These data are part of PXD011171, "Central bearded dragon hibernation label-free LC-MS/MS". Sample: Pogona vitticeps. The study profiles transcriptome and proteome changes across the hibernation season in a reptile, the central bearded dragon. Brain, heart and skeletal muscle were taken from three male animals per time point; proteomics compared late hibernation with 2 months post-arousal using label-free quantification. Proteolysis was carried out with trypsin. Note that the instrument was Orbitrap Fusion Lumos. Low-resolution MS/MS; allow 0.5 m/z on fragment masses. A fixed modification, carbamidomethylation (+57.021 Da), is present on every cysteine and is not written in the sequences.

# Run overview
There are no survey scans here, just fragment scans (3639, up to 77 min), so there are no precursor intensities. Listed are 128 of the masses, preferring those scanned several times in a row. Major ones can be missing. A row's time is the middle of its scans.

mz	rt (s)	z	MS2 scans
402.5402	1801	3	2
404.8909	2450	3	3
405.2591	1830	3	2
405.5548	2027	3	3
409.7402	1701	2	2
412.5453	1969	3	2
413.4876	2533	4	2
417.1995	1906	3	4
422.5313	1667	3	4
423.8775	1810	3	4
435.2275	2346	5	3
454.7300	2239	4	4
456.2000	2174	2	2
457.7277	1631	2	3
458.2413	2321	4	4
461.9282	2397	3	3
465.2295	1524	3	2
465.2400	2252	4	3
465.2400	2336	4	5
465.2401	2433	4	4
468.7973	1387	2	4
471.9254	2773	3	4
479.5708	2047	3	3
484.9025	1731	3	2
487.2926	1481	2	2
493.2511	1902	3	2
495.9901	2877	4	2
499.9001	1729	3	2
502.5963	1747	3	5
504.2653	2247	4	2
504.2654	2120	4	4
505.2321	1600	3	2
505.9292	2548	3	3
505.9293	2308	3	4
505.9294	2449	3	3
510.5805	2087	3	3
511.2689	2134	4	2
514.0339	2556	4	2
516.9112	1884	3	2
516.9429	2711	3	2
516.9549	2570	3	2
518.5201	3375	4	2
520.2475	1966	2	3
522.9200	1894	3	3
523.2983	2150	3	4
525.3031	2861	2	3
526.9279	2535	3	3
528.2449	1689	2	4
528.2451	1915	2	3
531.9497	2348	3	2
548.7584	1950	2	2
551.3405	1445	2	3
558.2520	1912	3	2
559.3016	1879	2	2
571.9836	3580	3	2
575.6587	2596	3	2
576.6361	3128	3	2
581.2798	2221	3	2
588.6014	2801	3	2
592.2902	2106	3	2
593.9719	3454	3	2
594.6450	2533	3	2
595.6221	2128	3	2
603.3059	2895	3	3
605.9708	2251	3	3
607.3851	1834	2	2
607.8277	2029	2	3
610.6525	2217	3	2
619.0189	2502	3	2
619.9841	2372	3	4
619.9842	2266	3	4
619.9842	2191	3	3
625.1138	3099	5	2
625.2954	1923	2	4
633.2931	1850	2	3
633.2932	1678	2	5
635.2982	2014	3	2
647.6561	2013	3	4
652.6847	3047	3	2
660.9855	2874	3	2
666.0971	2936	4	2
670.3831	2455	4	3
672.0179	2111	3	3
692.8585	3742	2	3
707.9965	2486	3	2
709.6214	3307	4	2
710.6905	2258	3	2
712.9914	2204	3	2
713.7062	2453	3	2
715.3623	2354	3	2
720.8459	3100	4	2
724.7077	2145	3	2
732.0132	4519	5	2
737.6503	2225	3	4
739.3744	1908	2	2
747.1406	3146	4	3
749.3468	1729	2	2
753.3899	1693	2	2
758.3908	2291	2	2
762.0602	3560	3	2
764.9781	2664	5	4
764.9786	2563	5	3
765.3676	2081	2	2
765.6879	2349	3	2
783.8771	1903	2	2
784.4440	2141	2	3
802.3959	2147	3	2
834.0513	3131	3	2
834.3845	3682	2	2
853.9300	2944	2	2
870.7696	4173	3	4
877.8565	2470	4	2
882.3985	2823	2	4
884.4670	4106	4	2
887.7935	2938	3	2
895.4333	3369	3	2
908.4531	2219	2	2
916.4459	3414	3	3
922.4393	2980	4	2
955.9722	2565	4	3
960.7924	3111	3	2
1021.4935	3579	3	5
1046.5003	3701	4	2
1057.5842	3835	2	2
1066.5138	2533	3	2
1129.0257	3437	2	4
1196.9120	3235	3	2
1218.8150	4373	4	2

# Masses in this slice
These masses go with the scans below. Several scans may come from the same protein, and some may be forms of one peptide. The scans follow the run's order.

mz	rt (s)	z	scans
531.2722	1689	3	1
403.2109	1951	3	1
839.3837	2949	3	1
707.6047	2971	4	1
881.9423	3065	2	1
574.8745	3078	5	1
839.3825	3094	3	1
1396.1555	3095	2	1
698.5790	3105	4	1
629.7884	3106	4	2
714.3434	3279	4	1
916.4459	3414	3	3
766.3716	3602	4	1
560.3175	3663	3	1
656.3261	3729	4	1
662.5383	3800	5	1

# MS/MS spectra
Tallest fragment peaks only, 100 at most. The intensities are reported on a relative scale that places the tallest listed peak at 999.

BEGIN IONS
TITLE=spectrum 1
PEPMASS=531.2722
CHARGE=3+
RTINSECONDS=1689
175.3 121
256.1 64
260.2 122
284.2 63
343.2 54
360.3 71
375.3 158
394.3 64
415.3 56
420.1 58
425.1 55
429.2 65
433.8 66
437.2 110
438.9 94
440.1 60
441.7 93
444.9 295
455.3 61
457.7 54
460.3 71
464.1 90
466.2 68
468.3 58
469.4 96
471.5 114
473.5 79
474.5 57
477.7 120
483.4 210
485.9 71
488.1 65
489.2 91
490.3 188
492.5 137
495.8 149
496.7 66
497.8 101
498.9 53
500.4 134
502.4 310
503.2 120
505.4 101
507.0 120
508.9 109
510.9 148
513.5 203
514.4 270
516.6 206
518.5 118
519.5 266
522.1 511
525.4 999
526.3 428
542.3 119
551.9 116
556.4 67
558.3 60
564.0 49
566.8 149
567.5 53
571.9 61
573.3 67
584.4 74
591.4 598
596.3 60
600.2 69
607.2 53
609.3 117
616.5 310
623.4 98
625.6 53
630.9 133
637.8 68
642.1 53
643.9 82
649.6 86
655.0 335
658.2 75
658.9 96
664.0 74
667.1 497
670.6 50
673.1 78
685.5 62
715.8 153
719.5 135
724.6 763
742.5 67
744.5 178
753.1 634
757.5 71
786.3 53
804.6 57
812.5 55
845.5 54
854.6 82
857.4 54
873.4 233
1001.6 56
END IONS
First choice: SGDTVRQEKTDTVR - 0.99
Peak labels: {"y1": 175.3, "b3": 260.2, "b4-H2O": 343.2, "y3": 375.3, "b8^2": 437.2, "b5": 460.3, "y4": 490.3, "y13^3": 502.4, "p-H2O^3": 525.4, "b10^2": 551.9, "y9^2": 566.8, "y5-H2O": 573.3, "y5": 591.4, "b11^2": 609.3, "y10^2": 616.5, "y11^2": 667.1, "y6": 719.5, "y12^2": 724.6, "b7": 744.5, "y13^2": 753.1, "b8": 873.4, "b9": 1001.6}

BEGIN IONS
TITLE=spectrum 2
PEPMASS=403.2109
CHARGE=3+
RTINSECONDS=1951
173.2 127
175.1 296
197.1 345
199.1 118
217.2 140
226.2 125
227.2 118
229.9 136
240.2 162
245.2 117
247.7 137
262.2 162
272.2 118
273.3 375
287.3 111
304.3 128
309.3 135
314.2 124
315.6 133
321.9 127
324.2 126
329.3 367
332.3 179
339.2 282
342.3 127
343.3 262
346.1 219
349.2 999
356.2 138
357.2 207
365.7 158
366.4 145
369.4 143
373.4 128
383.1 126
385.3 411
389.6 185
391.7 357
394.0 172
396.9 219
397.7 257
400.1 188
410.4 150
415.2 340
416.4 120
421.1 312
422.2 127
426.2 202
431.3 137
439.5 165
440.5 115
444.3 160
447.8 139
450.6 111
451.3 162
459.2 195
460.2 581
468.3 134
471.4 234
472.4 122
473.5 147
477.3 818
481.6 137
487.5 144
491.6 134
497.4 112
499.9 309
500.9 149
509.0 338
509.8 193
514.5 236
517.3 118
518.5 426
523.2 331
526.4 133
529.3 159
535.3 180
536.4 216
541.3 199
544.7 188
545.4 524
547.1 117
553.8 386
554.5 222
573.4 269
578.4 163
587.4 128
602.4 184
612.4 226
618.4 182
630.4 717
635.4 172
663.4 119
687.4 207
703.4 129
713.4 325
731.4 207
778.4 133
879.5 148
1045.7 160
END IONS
First choice: TARPFGTQSSR - 0.99
Peak labels: {"b2": 173.2, "y1 or y3^2": 175.1, "y2-NH3": 245.2, "y2": 262.2, "b5^2": 287.3, "b3": 329.3, "y3": 349.2, "y7^2": 391.7, "y4-H2O": 459.2, "y4-NH3": 460.2, "y4": 477.3, "b10^2": 517.3, "y9^2": 518.5, "y10^2": 553.8, "b5": 573.4, "y5": 578.4, "b6-H2O": 612.4, "b6": 630.4, "y6": 635.4, "b7-H2O": 713.4, "b7": 731.4, "y8": 879.5}

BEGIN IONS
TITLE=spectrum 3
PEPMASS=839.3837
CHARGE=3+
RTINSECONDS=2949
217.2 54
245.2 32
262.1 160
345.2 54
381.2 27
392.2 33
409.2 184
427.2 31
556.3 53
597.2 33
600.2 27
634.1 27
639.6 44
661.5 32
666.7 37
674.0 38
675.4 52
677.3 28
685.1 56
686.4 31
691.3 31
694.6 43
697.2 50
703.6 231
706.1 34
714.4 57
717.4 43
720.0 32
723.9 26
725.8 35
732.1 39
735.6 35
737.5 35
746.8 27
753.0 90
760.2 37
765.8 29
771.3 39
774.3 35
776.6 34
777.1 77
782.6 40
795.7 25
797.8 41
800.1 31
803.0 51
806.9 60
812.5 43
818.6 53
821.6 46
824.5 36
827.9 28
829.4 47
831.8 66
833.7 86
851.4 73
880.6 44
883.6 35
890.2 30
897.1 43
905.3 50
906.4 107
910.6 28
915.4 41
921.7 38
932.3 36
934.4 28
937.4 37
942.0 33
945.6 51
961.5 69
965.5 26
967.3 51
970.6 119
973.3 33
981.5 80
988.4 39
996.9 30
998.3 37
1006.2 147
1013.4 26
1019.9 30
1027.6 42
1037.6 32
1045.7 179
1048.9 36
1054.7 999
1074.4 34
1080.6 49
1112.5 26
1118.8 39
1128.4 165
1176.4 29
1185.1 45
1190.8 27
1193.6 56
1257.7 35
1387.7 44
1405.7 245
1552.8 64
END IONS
First choice: M[Oxidation]NFPAEEEFPDLTKHNNHMAK - 0.99
Peak labels: {"b2": 262.1, "a3": 381.2, "b3": 409.2, "y5": 600.2, "y12^2": 703.6, "y6": 714.4, "y13^2": 777.1, "y7": 851.4, "y15^2": 906.4, "y16^2": 970.6, "y17^2": 1006.2, "y18-H2O^2": 1045.7, "y18^2": 1054.7, "y9": 1080.6, "y19^2": 1128.4, "y20^2": 1185.1, "y10": 1193.6, "y12": 1405.7, "y13": 1552.8}

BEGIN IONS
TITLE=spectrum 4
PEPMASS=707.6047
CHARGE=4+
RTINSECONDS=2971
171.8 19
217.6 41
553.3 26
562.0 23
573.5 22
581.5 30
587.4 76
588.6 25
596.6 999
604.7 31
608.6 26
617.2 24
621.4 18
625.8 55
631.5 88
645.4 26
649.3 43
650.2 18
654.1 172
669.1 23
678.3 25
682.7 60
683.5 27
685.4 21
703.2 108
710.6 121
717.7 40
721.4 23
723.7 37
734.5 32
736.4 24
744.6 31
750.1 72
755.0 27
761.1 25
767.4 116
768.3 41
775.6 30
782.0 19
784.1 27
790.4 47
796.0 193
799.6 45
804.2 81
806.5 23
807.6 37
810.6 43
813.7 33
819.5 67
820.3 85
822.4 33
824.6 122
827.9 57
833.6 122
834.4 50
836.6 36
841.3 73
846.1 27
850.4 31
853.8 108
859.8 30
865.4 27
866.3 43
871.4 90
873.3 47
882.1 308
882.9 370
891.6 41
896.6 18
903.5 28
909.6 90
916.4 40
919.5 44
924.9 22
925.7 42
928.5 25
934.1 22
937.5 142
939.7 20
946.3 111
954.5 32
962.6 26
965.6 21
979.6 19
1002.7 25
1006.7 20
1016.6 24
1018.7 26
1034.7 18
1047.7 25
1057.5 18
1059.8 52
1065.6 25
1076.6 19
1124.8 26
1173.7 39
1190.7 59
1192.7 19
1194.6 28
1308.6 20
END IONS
First choice: TDLNHENLKGGDDLDPNYVLSSRVR - 0.99
Peak labels: {"p-H2O^4": 703.2, "y6": 717.7, "y13^2": 767.4, "b7-H2O": 806.5, "b15^2": 819.5, "b7": 824.6, "y22^3": 833.6, "y15^2": 853.8, "y23^3": 871.4, "y16^2": 882.1, "a8 or y24^3": 909.6, "b8-H2O": 919.5, "b8": 937.5, "y17^2": 946.3, "y18^2": 1002.7, "y19^2": 1059.8, "b9": 1065.6}

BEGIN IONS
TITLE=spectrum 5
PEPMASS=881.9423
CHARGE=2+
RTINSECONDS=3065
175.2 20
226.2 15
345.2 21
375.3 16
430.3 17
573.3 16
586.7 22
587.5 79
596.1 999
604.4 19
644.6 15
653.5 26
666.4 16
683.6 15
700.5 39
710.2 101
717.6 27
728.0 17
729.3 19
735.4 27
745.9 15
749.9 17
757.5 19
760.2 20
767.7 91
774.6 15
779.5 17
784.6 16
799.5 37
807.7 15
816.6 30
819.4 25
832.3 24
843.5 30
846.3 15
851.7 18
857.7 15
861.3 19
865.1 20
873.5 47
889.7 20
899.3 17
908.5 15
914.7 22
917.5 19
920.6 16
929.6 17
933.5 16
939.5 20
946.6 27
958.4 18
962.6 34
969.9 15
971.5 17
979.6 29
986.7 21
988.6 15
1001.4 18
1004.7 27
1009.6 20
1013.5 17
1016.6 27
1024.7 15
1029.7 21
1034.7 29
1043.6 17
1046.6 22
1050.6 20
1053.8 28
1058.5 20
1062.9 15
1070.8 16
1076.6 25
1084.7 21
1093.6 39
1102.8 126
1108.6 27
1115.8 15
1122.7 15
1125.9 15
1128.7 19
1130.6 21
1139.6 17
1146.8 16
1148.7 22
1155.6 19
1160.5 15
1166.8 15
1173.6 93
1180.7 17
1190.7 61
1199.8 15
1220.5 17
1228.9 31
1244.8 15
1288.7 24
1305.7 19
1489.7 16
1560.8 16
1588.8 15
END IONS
First choice: GGDDLDPNYVLSSRVR - 0.99
Peak labels: {"y1": 175.2, "b4": 345.2, "y10^2": 596.1, "y11^2": 653.5, "y6-NH3": 700.5, "y12^2": 710.2, "y6": 717.6, "y13^2": 767.7, "y7-NH3": 799.5, "y7": 816.6, "y8-NH3": 962.6, "y8": 979.6, "b10": 1046.6, "y9-NH3": 1076.6, "y9": 1093.6, "y10-NH3": 1173.6, "y10": 1190.7, "y11-NH3": 1288.7}

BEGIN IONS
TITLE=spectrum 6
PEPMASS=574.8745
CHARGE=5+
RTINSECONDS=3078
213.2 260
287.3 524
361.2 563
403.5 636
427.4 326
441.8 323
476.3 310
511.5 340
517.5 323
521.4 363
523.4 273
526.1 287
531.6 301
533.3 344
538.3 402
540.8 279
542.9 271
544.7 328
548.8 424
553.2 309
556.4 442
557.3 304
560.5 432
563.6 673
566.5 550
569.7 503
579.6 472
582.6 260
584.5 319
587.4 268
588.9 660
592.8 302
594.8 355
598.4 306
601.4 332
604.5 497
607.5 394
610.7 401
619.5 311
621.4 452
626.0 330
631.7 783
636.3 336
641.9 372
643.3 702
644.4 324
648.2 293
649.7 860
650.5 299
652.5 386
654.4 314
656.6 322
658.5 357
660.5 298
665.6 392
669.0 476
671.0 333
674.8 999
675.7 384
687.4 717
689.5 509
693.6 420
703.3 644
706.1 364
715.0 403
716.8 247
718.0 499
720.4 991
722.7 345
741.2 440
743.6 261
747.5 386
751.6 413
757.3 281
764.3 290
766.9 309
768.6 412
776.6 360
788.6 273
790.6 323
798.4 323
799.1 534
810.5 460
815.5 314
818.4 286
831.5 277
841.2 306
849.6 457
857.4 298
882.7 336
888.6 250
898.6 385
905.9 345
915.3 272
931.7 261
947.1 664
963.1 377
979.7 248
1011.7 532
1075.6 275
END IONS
First choice: PFGNTHNKYKM[Oxidation]NFPAEEEFPDLTK - 0.98
Peak labels: {"y3": 361.2, "y4": 476.3, "b6": 654.4, "y6": 720.4, "b13^2": 798.4, "y7-H2O": 831.5, "y7": 849.6, "y21^3": 857.4, "b15^2": 882.7, "b16^2": 947.1, "b17^2": 1011.7}

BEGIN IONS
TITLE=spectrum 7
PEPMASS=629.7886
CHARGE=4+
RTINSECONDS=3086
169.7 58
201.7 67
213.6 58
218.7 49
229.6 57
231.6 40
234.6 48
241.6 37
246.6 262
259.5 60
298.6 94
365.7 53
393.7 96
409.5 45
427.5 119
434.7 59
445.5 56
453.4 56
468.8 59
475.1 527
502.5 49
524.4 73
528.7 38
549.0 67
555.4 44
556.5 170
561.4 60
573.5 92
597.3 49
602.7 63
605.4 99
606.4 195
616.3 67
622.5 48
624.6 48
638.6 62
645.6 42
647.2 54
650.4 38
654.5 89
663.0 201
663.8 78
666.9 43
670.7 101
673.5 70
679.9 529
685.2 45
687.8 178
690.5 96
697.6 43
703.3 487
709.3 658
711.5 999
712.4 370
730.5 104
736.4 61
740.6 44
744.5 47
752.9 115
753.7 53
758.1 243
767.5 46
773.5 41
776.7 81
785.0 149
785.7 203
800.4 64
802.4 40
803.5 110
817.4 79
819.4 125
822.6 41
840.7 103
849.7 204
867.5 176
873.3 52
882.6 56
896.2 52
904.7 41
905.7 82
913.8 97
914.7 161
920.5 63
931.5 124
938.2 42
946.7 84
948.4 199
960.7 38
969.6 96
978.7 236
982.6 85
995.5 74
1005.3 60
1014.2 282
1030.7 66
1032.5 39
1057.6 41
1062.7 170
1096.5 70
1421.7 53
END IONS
First choice: MNFPAEEEFPDLTKHNNHM[Oxidation]AK - 0.99
Peak labels: {"y4": 502.5, "b5": 561.4, "y10^2": 605.4, "y5": 616.3, "y11^2": 663.0, "b6": 690.5, "y12^2": 711.5, "y6": 730.5, "y19^3": 758.1, "y13^2": 785.0, "b7-NH3": 802.4, "b7": 819.4, "y14-H2O^2": 840.7, "y14^2": 849.7, "y7": 867.5, "y15^2": 913.8, "b8-NH3": 931.5, "b8": 948.4, "y16-H2O^2": 969.6, "y16^2": 978.7, "y8": 995.5, "y17^2": 1014.2, "y18^2": 1062.7, "y9": 1096.5, "y12": 1421.7}

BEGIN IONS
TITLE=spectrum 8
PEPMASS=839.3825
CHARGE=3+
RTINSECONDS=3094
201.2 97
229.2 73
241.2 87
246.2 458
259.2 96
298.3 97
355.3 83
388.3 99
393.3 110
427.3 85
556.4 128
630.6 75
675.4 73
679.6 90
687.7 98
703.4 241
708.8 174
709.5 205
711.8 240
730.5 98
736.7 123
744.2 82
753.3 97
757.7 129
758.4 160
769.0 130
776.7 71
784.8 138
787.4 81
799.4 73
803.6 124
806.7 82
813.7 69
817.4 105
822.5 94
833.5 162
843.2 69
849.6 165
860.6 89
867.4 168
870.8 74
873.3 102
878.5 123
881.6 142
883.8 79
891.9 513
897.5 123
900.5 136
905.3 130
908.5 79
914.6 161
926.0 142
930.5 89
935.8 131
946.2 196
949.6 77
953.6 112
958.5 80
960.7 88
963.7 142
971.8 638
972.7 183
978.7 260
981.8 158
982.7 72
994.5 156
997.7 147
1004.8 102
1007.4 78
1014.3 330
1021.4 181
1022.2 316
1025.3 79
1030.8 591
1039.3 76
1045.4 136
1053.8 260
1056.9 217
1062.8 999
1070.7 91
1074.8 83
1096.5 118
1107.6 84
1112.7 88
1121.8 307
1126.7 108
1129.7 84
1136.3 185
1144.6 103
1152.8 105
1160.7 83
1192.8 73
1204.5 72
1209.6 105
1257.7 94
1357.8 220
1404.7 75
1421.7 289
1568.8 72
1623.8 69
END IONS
Same neutral mass as scan 7, at another charge and at about the same time. The peaks in common include that scan's y7, y9, y12, y12^2, y14^2, y16^2, y17^2 and y18^2.
First choice: MNFPAEEEFPDLTKHNNHM[Oxidation]AK - 0.98
Peak labels: {"y2-NH3": 201.2, "b2-NH3": 229.2, "b2": 246.2, "b3": 393.3, "y18^3": 708.8, "y12^2": 711.8, "y6": 730.5, "y13^2 or b20-H2O^3": 784.8, "p-H2O^3": 833.5, "y14^2": 849.6, "y7": 867.4, "b8-H2O": 930.5, "y16^2": 978.7, "y17^2": 1014.3, "y18^2": 1062.8, "y9": 1096.5, "y19^2": 1136.3, "y10": 1209.6, "y12-NH3": 1404.7, "y12": 1421.7, "y13": 1568.8}

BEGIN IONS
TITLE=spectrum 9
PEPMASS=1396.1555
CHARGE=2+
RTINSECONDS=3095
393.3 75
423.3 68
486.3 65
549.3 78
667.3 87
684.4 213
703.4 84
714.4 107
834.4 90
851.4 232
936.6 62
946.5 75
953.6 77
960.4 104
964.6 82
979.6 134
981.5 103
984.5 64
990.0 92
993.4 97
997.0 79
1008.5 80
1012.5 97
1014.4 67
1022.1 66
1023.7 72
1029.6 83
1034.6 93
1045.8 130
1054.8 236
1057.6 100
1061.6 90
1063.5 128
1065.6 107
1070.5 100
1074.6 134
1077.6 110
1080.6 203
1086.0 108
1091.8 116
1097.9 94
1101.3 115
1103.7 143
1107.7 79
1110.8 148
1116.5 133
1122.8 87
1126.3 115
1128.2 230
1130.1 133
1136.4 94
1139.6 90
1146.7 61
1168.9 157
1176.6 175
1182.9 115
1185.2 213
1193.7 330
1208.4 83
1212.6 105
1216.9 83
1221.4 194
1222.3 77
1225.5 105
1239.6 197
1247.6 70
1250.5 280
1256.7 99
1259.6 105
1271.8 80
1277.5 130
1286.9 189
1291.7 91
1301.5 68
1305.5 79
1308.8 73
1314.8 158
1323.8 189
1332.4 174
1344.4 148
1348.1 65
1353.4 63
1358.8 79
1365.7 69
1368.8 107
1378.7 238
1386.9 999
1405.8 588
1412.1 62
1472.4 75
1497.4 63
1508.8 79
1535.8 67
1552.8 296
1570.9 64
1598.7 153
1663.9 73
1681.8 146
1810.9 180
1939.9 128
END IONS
Compared with scan 3, this peptide measures about 275.17 Da heavier. The peaks in common include that scan's y9, y10, y12, y12^2, y13, y18^2, y19^2 and y20^2. Shifted by that mass: scan 3's b3 to 684.4 (b5 here).
First choice: YKMNFPAEEEFPDLTKHNNHMAK - 0.99
Peak labels: {"b3": 423.3, "y4": 486.3, "b5-NH3": 667.3, "b5": 684.4, "y12^2": 703.4, "y6": 714.4, "b7-H2O or y7-NH3": 834.4, "y7": 851.4, "a8": 953.6, "b8-NH3": 964.6, "y8": 979.6, "b8": 981.5, "y17-H2O^2": 997.0, "y18^2": 1054.8, "y9": 1080.6, "y19^2": 1128.2, "y20^2": 1185.2, "y10": 1193.7, "b10": 1239.6, "y11": 1308.8, "y22^2": 1314.8, "y12": 1405.8, "y13-NH3": 1535.8, "y13": 1552.8, "b13": 1598.7, "y14-H2O": 1663.9, "y14": 1681.8, "y15": 1810.9, "y16": 1939.9}

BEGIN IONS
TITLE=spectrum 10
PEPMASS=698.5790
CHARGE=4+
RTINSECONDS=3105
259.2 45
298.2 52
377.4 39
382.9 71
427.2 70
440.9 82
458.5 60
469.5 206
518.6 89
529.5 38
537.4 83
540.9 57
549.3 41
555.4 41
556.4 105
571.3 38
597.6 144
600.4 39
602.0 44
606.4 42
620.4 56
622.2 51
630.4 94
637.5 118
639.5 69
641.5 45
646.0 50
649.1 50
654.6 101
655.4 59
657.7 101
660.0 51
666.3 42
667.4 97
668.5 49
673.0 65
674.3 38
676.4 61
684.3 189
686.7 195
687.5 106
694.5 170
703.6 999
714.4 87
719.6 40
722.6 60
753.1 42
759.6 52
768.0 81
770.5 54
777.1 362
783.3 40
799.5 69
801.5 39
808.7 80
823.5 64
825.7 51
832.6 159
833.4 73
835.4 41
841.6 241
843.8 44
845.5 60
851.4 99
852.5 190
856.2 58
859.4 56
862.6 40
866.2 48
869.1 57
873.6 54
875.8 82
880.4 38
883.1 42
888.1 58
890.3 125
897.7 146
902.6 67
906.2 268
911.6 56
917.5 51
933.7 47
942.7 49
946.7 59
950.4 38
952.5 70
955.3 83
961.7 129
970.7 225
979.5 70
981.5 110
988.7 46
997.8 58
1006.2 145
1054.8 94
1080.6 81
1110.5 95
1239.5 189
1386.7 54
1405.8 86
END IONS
Same neutral mass as scan 9, in a different charge state and at about the same time. The peaks in common include scan 9's b10, y6, y7, y8, y9, y12, y12^2 and y18^2.
First choice: YKMNFPAEEEFPDLTKHNNHMAK - 0.99
Peak labels: {"y12^3": 469.5, "y13^3": 518.6, "y10^2": 597.6, "y5": 600.4, "b5-NH3": 667.4, "b5-NH3 iso1": 668.5, "b5": 684.3, "y12^2": 703.6, "y6": 714.4, "y13-H2O^2": 768.0, "y13^2": 777.1, "y14-H2O^2": 832.6, "b7-NH3": 835.4, "y14^2": 841.6, "y7": 851.4, "b7": 852.5, "y15^2": 906.2, "y16^2": 970.7, "y8": 979.5, "b8": 981.5, "y17^2": 1006.2, "y18^2": 1054.8, "y9": 1080.6, "b9": 1110.5, "b10": 1239.5, "b11": 1386.7, "y12": 1405.8}

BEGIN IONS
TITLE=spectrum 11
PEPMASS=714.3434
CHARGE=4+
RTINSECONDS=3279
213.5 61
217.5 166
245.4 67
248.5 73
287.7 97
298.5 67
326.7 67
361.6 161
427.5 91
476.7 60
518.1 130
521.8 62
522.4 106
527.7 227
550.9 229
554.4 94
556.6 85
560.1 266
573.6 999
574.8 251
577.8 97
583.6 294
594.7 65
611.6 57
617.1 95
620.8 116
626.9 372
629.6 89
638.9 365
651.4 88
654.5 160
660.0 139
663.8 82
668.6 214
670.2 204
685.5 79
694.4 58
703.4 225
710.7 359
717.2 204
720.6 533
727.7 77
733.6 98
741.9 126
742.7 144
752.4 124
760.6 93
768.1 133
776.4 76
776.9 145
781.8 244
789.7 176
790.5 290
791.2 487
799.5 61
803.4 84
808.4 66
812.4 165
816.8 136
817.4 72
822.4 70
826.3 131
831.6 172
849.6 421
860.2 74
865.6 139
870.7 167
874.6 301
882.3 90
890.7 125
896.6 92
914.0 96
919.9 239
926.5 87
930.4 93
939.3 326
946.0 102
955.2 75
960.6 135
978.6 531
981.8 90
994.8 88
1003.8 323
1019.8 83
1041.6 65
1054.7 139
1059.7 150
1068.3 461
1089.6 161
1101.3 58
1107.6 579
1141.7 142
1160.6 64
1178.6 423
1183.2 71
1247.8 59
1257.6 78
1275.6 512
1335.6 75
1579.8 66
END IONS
Against scan 6, this peptide measures about 15.99 Da lighter. Recurring here: scan 6's b6, y6 and y7. Moved by the same mass, divided by the ion's charge: scan 6's b13^2 to 790.5, b15^2 to 874.6, b16^2 to 939.3, b17^2 to 1003.8.
First choice: PFGNTHNKYKMNFPAEEEFPDLTK - 0.99
Peak labels: {"b2": 245.4, "y5": 573.6, "y5 iso1": 574.8, "b15^3": 583.6, "b10^2": 594.7, "b6": 654.5, "b11^2": 660.0, "b12^2": 717.2, "y6": 720.6, "b13^2": 790.5, "y7-H2O": 831.6, "y7": 849.6, "b15-H2O^2": 865.6, "b15^2": 874.6, "b8": 896.6, "b16^2": 939.3, "y8-H2O": 960.6, "y8": 978.6, "b17-H2O^2": 994.8, "b17^2": 1003.8, "b9-H2O": 1041.6, "b9": 1059.7, "b18^2": 1068.3, "y9-H2O": 1089.6, "y18^2": 1101.3, "y9": 1107.6, "b19^2": 1141.7, "y10": 1178.6, "b21^2": 1247.8, "y11-H2O": 1257.6, "y11": 1275.6, "b13": 1579.8}

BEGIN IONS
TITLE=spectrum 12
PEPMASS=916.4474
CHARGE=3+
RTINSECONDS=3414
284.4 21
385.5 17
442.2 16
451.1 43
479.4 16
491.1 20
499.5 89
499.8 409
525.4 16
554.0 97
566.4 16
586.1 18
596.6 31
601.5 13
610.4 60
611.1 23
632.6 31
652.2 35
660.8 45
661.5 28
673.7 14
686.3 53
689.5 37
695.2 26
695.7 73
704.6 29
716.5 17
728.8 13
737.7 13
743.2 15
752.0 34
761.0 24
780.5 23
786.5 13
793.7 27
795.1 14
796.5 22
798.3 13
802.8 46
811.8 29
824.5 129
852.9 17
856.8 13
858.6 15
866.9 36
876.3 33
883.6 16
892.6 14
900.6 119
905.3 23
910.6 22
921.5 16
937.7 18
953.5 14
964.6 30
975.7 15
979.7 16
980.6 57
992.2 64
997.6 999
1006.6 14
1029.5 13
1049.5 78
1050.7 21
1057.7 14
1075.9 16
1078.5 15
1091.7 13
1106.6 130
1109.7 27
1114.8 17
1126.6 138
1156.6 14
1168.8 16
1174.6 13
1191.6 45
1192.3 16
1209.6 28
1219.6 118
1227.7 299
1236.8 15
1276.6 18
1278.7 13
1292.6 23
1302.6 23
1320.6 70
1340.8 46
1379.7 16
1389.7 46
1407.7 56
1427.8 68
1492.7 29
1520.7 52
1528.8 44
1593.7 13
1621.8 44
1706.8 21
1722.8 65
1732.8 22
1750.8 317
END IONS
First choice: SGRFSCEPAGGLTSLTEPPNGPGFGVR - 0.99
Peak labels: {"y10^2": 499.8, "b11^2": 554.0, "b12^2": 610.4, "b13^2": 660.8, "y7": 689.5, "b14^2": 704.6, "b15-H2O^2": 752.0, "b15^2": 761.0, "b7": 824.5, "y9": 900.6, "y10-NH3": 980.6, "y10": 997.6, "b10": 1049.5, "b11": 1106.6, "y11-NH3": 1109.7, "y11": 1126.6, "a12": 1191.6, "b12": 1219.6, "y12": 1227.7, "b13": 1320.6, "y13": 1340.8, "b14-H2O": 1389.7, "b14": 1407.7, "y14": 1427.8, "b15": 1520.7, "y15": 1528.8, "b16": 1621.8, "b17-H2O": 1732.8, "b17": 1750.8}

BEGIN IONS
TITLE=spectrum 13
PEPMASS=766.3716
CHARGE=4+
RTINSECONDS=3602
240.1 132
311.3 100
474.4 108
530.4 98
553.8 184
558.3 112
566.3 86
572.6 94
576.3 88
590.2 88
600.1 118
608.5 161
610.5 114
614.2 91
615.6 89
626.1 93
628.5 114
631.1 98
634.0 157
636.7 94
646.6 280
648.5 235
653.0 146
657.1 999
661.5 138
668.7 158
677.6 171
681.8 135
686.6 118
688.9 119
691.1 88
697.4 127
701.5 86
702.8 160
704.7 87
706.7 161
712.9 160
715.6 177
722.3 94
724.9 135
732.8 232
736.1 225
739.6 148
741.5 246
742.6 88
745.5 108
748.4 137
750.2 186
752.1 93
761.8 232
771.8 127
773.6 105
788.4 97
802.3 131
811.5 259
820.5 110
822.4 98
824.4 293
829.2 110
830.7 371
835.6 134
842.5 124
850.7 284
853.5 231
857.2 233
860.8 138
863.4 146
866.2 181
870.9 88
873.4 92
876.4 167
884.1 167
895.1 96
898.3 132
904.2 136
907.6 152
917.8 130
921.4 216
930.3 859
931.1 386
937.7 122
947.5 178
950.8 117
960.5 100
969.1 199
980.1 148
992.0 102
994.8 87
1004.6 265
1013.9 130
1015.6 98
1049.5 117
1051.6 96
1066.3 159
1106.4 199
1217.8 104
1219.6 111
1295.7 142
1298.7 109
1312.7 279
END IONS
Relative to scan 12, the neutral mass is about 315.14 Da heavier. Shared peaks include scan 12's b7, b10, b11, b11^2, b12 and b12^2. Moved by the same mass, divided by the ion's charge: that scan's y7 to 1004.6 (y10 here), y10 to 1312.7 (y13 here), y10^2 to 657.1 (y13^2 here).
First choice: SGRFSCEPAGGLTSLTEPPNGPGFGVRSDL - 0.99
Peak labels: {"b11^2": 553.8, "b12^2": 610.5, "y13^2": 657.1, "b16^2": 811.5, "b7": 824.4, "b8": 921.4, "y9": 947.5, "y10": 1004.6, "b10": 1049.5, "b11": 1106.4, "b12": 1219.6, "y13-NH3": 1295.7, "y13": 1312.7}

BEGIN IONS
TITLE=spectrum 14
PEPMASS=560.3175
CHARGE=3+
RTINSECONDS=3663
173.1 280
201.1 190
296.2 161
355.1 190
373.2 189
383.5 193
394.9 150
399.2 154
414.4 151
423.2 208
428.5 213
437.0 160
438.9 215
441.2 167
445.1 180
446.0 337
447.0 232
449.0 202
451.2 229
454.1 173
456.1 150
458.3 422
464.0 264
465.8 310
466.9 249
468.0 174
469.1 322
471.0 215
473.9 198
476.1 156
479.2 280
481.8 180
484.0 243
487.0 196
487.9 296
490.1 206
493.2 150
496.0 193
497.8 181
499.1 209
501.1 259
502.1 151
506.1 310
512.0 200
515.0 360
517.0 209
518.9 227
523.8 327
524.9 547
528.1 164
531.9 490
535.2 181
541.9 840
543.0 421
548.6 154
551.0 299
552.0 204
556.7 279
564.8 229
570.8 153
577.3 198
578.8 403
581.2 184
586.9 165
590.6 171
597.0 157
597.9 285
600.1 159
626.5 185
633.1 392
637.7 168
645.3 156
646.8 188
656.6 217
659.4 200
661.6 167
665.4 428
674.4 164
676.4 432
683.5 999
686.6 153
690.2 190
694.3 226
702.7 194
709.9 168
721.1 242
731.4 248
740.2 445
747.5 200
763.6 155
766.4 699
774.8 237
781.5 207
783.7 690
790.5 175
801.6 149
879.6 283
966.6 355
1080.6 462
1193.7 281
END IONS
First choice: LSITALNSLTGEFKGK - 0.99
Peak labels: {"a2": 173.1, "b2": 201.1, "b3-H2O": 296.2, "y4": 479.2, "y9^2": 484.0, "y12^2": 633.1, "y6": 665.4, "b13^2 or y13-H2O^2": 674.4, "y13^2": 683.5, "y14^2": 740.2, "y7": 766.4, "y15^2": 783.7, "y8": 879.6, "y9": 966.6, "y10": 1080.6, "y11": 1193.7}

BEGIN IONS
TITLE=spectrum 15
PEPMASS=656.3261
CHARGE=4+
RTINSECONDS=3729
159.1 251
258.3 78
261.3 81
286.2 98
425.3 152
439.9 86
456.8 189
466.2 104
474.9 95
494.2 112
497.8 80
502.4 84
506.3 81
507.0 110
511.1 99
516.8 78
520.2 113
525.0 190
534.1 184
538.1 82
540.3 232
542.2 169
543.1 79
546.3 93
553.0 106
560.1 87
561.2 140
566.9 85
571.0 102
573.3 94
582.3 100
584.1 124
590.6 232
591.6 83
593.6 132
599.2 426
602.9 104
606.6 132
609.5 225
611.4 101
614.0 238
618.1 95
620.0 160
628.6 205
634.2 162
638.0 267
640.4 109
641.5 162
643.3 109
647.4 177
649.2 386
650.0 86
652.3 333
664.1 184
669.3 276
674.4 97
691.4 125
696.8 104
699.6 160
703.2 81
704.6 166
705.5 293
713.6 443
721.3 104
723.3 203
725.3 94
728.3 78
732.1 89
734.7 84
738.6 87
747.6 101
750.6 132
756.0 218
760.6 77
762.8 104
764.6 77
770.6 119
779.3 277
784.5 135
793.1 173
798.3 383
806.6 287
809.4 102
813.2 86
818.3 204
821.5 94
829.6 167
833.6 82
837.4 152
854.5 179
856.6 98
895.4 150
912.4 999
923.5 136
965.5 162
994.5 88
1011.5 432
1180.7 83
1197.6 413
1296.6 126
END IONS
First choice: GIWHNDNKTFLVWVNEEDHLR - 0.99
Peak labels: {"W immonium": 159.1, "y3": 425.3, "y7^2": 456.8, "a4": 466.2, "b4": 494.2, "y4": 540.3, "y9^2": 599.2, "y10^2": 649.2, "b11^2": 664.1, "y5": 669.3, "y11^2": 705.5, "b12^2": 713.6, "b6": 723.3, "y6": 798.3, "b13^2": 806.6, "a7": 809.4, "y13^2": 829.6, "b7": 837.4, "y7-NH3": 895.4, "y7": 912.4, "b8": 965.5, "y8-NH3": 994.5, "y8": 1011.5, "y9": 1197.6, "y10": 1296.6}

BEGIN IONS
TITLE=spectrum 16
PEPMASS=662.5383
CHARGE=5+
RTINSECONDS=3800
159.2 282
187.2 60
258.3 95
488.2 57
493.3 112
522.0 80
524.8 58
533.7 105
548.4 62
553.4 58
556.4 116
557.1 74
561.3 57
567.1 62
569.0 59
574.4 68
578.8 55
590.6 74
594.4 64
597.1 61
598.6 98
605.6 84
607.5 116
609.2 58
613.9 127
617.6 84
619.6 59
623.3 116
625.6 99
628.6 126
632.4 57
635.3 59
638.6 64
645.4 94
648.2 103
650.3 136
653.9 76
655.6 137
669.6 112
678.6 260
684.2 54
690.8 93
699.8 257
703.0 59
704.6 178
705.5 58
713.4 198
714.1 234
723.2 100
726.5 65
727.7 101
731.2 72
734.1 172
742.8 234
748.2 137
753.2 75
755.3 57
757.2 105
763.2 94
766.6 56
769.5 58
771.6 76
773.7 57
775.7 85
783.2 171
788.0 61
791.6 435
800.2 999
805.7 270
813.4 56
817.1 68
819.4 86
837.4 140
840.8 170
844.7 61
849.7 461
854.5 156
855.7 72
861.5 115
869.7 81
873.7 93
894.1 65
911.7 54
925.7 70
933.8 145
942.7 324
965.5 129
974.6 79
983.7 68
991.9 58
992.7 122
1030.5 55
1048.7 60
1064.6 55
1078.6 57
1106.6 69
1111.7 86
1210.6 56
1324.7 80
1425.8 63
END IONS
Relative to scan 15, this peptide measures about 686.38 Da heavier. Shared peaks include that scan's b6, b7, b8 and b12^2. Shifted by that mass, divided by the ion's charge: that scan's y3 to 1111.7 (y9 here), y7^2 to 800.2 (y13^2 here), y9^2 to 942.7 (y15^2 here), y10^2 to 991.9 (y16^2 here).
First choice: GIWHNDNKTFLVWVNEEDHLRVISMQK - 0.99
Peak labels: {"W immonium": 159.2, "y4": 493.3, "b9^2 or y13^3": 533.7, "y9^2": 556.4, "b10^2": 607.5, "y10^2": 613.9, "y11^2": 678.6, "y17^3": 699.8, "b12^2": 713.4, "b6": 723.2, "y13^2": 800.2, "b7": 837.4, "y14^2": 849.7, "y7": 861.5, "y15^2": 942.7, "b8": 965.5, "y8": 974.6, "y16^2": 991.9, "y9": 1111.7, "b12": 1425.8}

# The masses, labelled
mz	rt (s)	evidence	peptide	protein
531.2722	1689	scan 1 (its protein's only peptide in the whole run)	SGDTVRQEKTDTVR	FBLN1 (rests on one peptide)
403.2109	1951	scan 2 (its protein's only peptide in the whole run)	TARPFGTQSSR	SYNPO (rests on one peptide)
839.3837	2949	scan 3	M[Oxidation]NFPAEEEFPDLTKHNNHMAK	CKM
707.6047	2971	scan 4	TDLNHENLKGGDDLDPNYVLSSRVR	CKM
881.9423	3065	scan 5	GGDDLDPNYVLSSRVR	CKM
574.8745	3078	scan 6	PFGNTHNKYKM[Oxidation]NFPAEEEFPDLTK	CKM
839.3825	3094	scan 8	MNFPAEEEFPDLTKHNNHM[Oxidation]AK	CKM
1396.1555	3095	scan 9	YKMNFPAEEEFPDLTKHNNHMAK	CKM
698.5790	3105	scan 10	YKMNFPAEEEFPDLTKHNNHMAK	CKM
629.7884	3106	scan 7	MNFPAEEEFPDLTKHNNHM[Oxidation]AK	CKM
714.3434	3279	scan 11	PFGNTHNKYKMNFPAEEEFPDLTK	CKM
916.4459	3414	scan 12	SGRFSCEPAGGLTSLTEPPNGPGFGVR	NDUFV2
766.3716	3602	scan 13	SGRFSCEPAGGLTSLTEPPNGPGFGVRSDL	NDUFV2
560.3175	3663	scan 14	LSITALNSLTGEFKGK	CKM
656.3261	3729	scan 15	GIWHNDNKTFLVWVNEEDHLR	CKM
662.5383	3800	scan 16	GIWHNDNKTFLVWVNEEDHLRVISMQK	CKM

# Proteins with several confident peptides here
- Scans 3, 4, 5, 6, 7, 8, 9, 10, 11, 14, 15 and 16: 8 peptides of Creatine kinase M-type (CKM, A0A6J0T6F6). These scans cover residues 2-32, 108-132, 157-172 and 216-242 of its 381 residues.
- Scans 12 and 13: 2 peptides of NADH dehydrogenase [ubiquinone] flavoprotein 2, mitochondrial (NDUFV2, A0A6J0TPX2). These scans cover residues 216-245 of its 245 residues.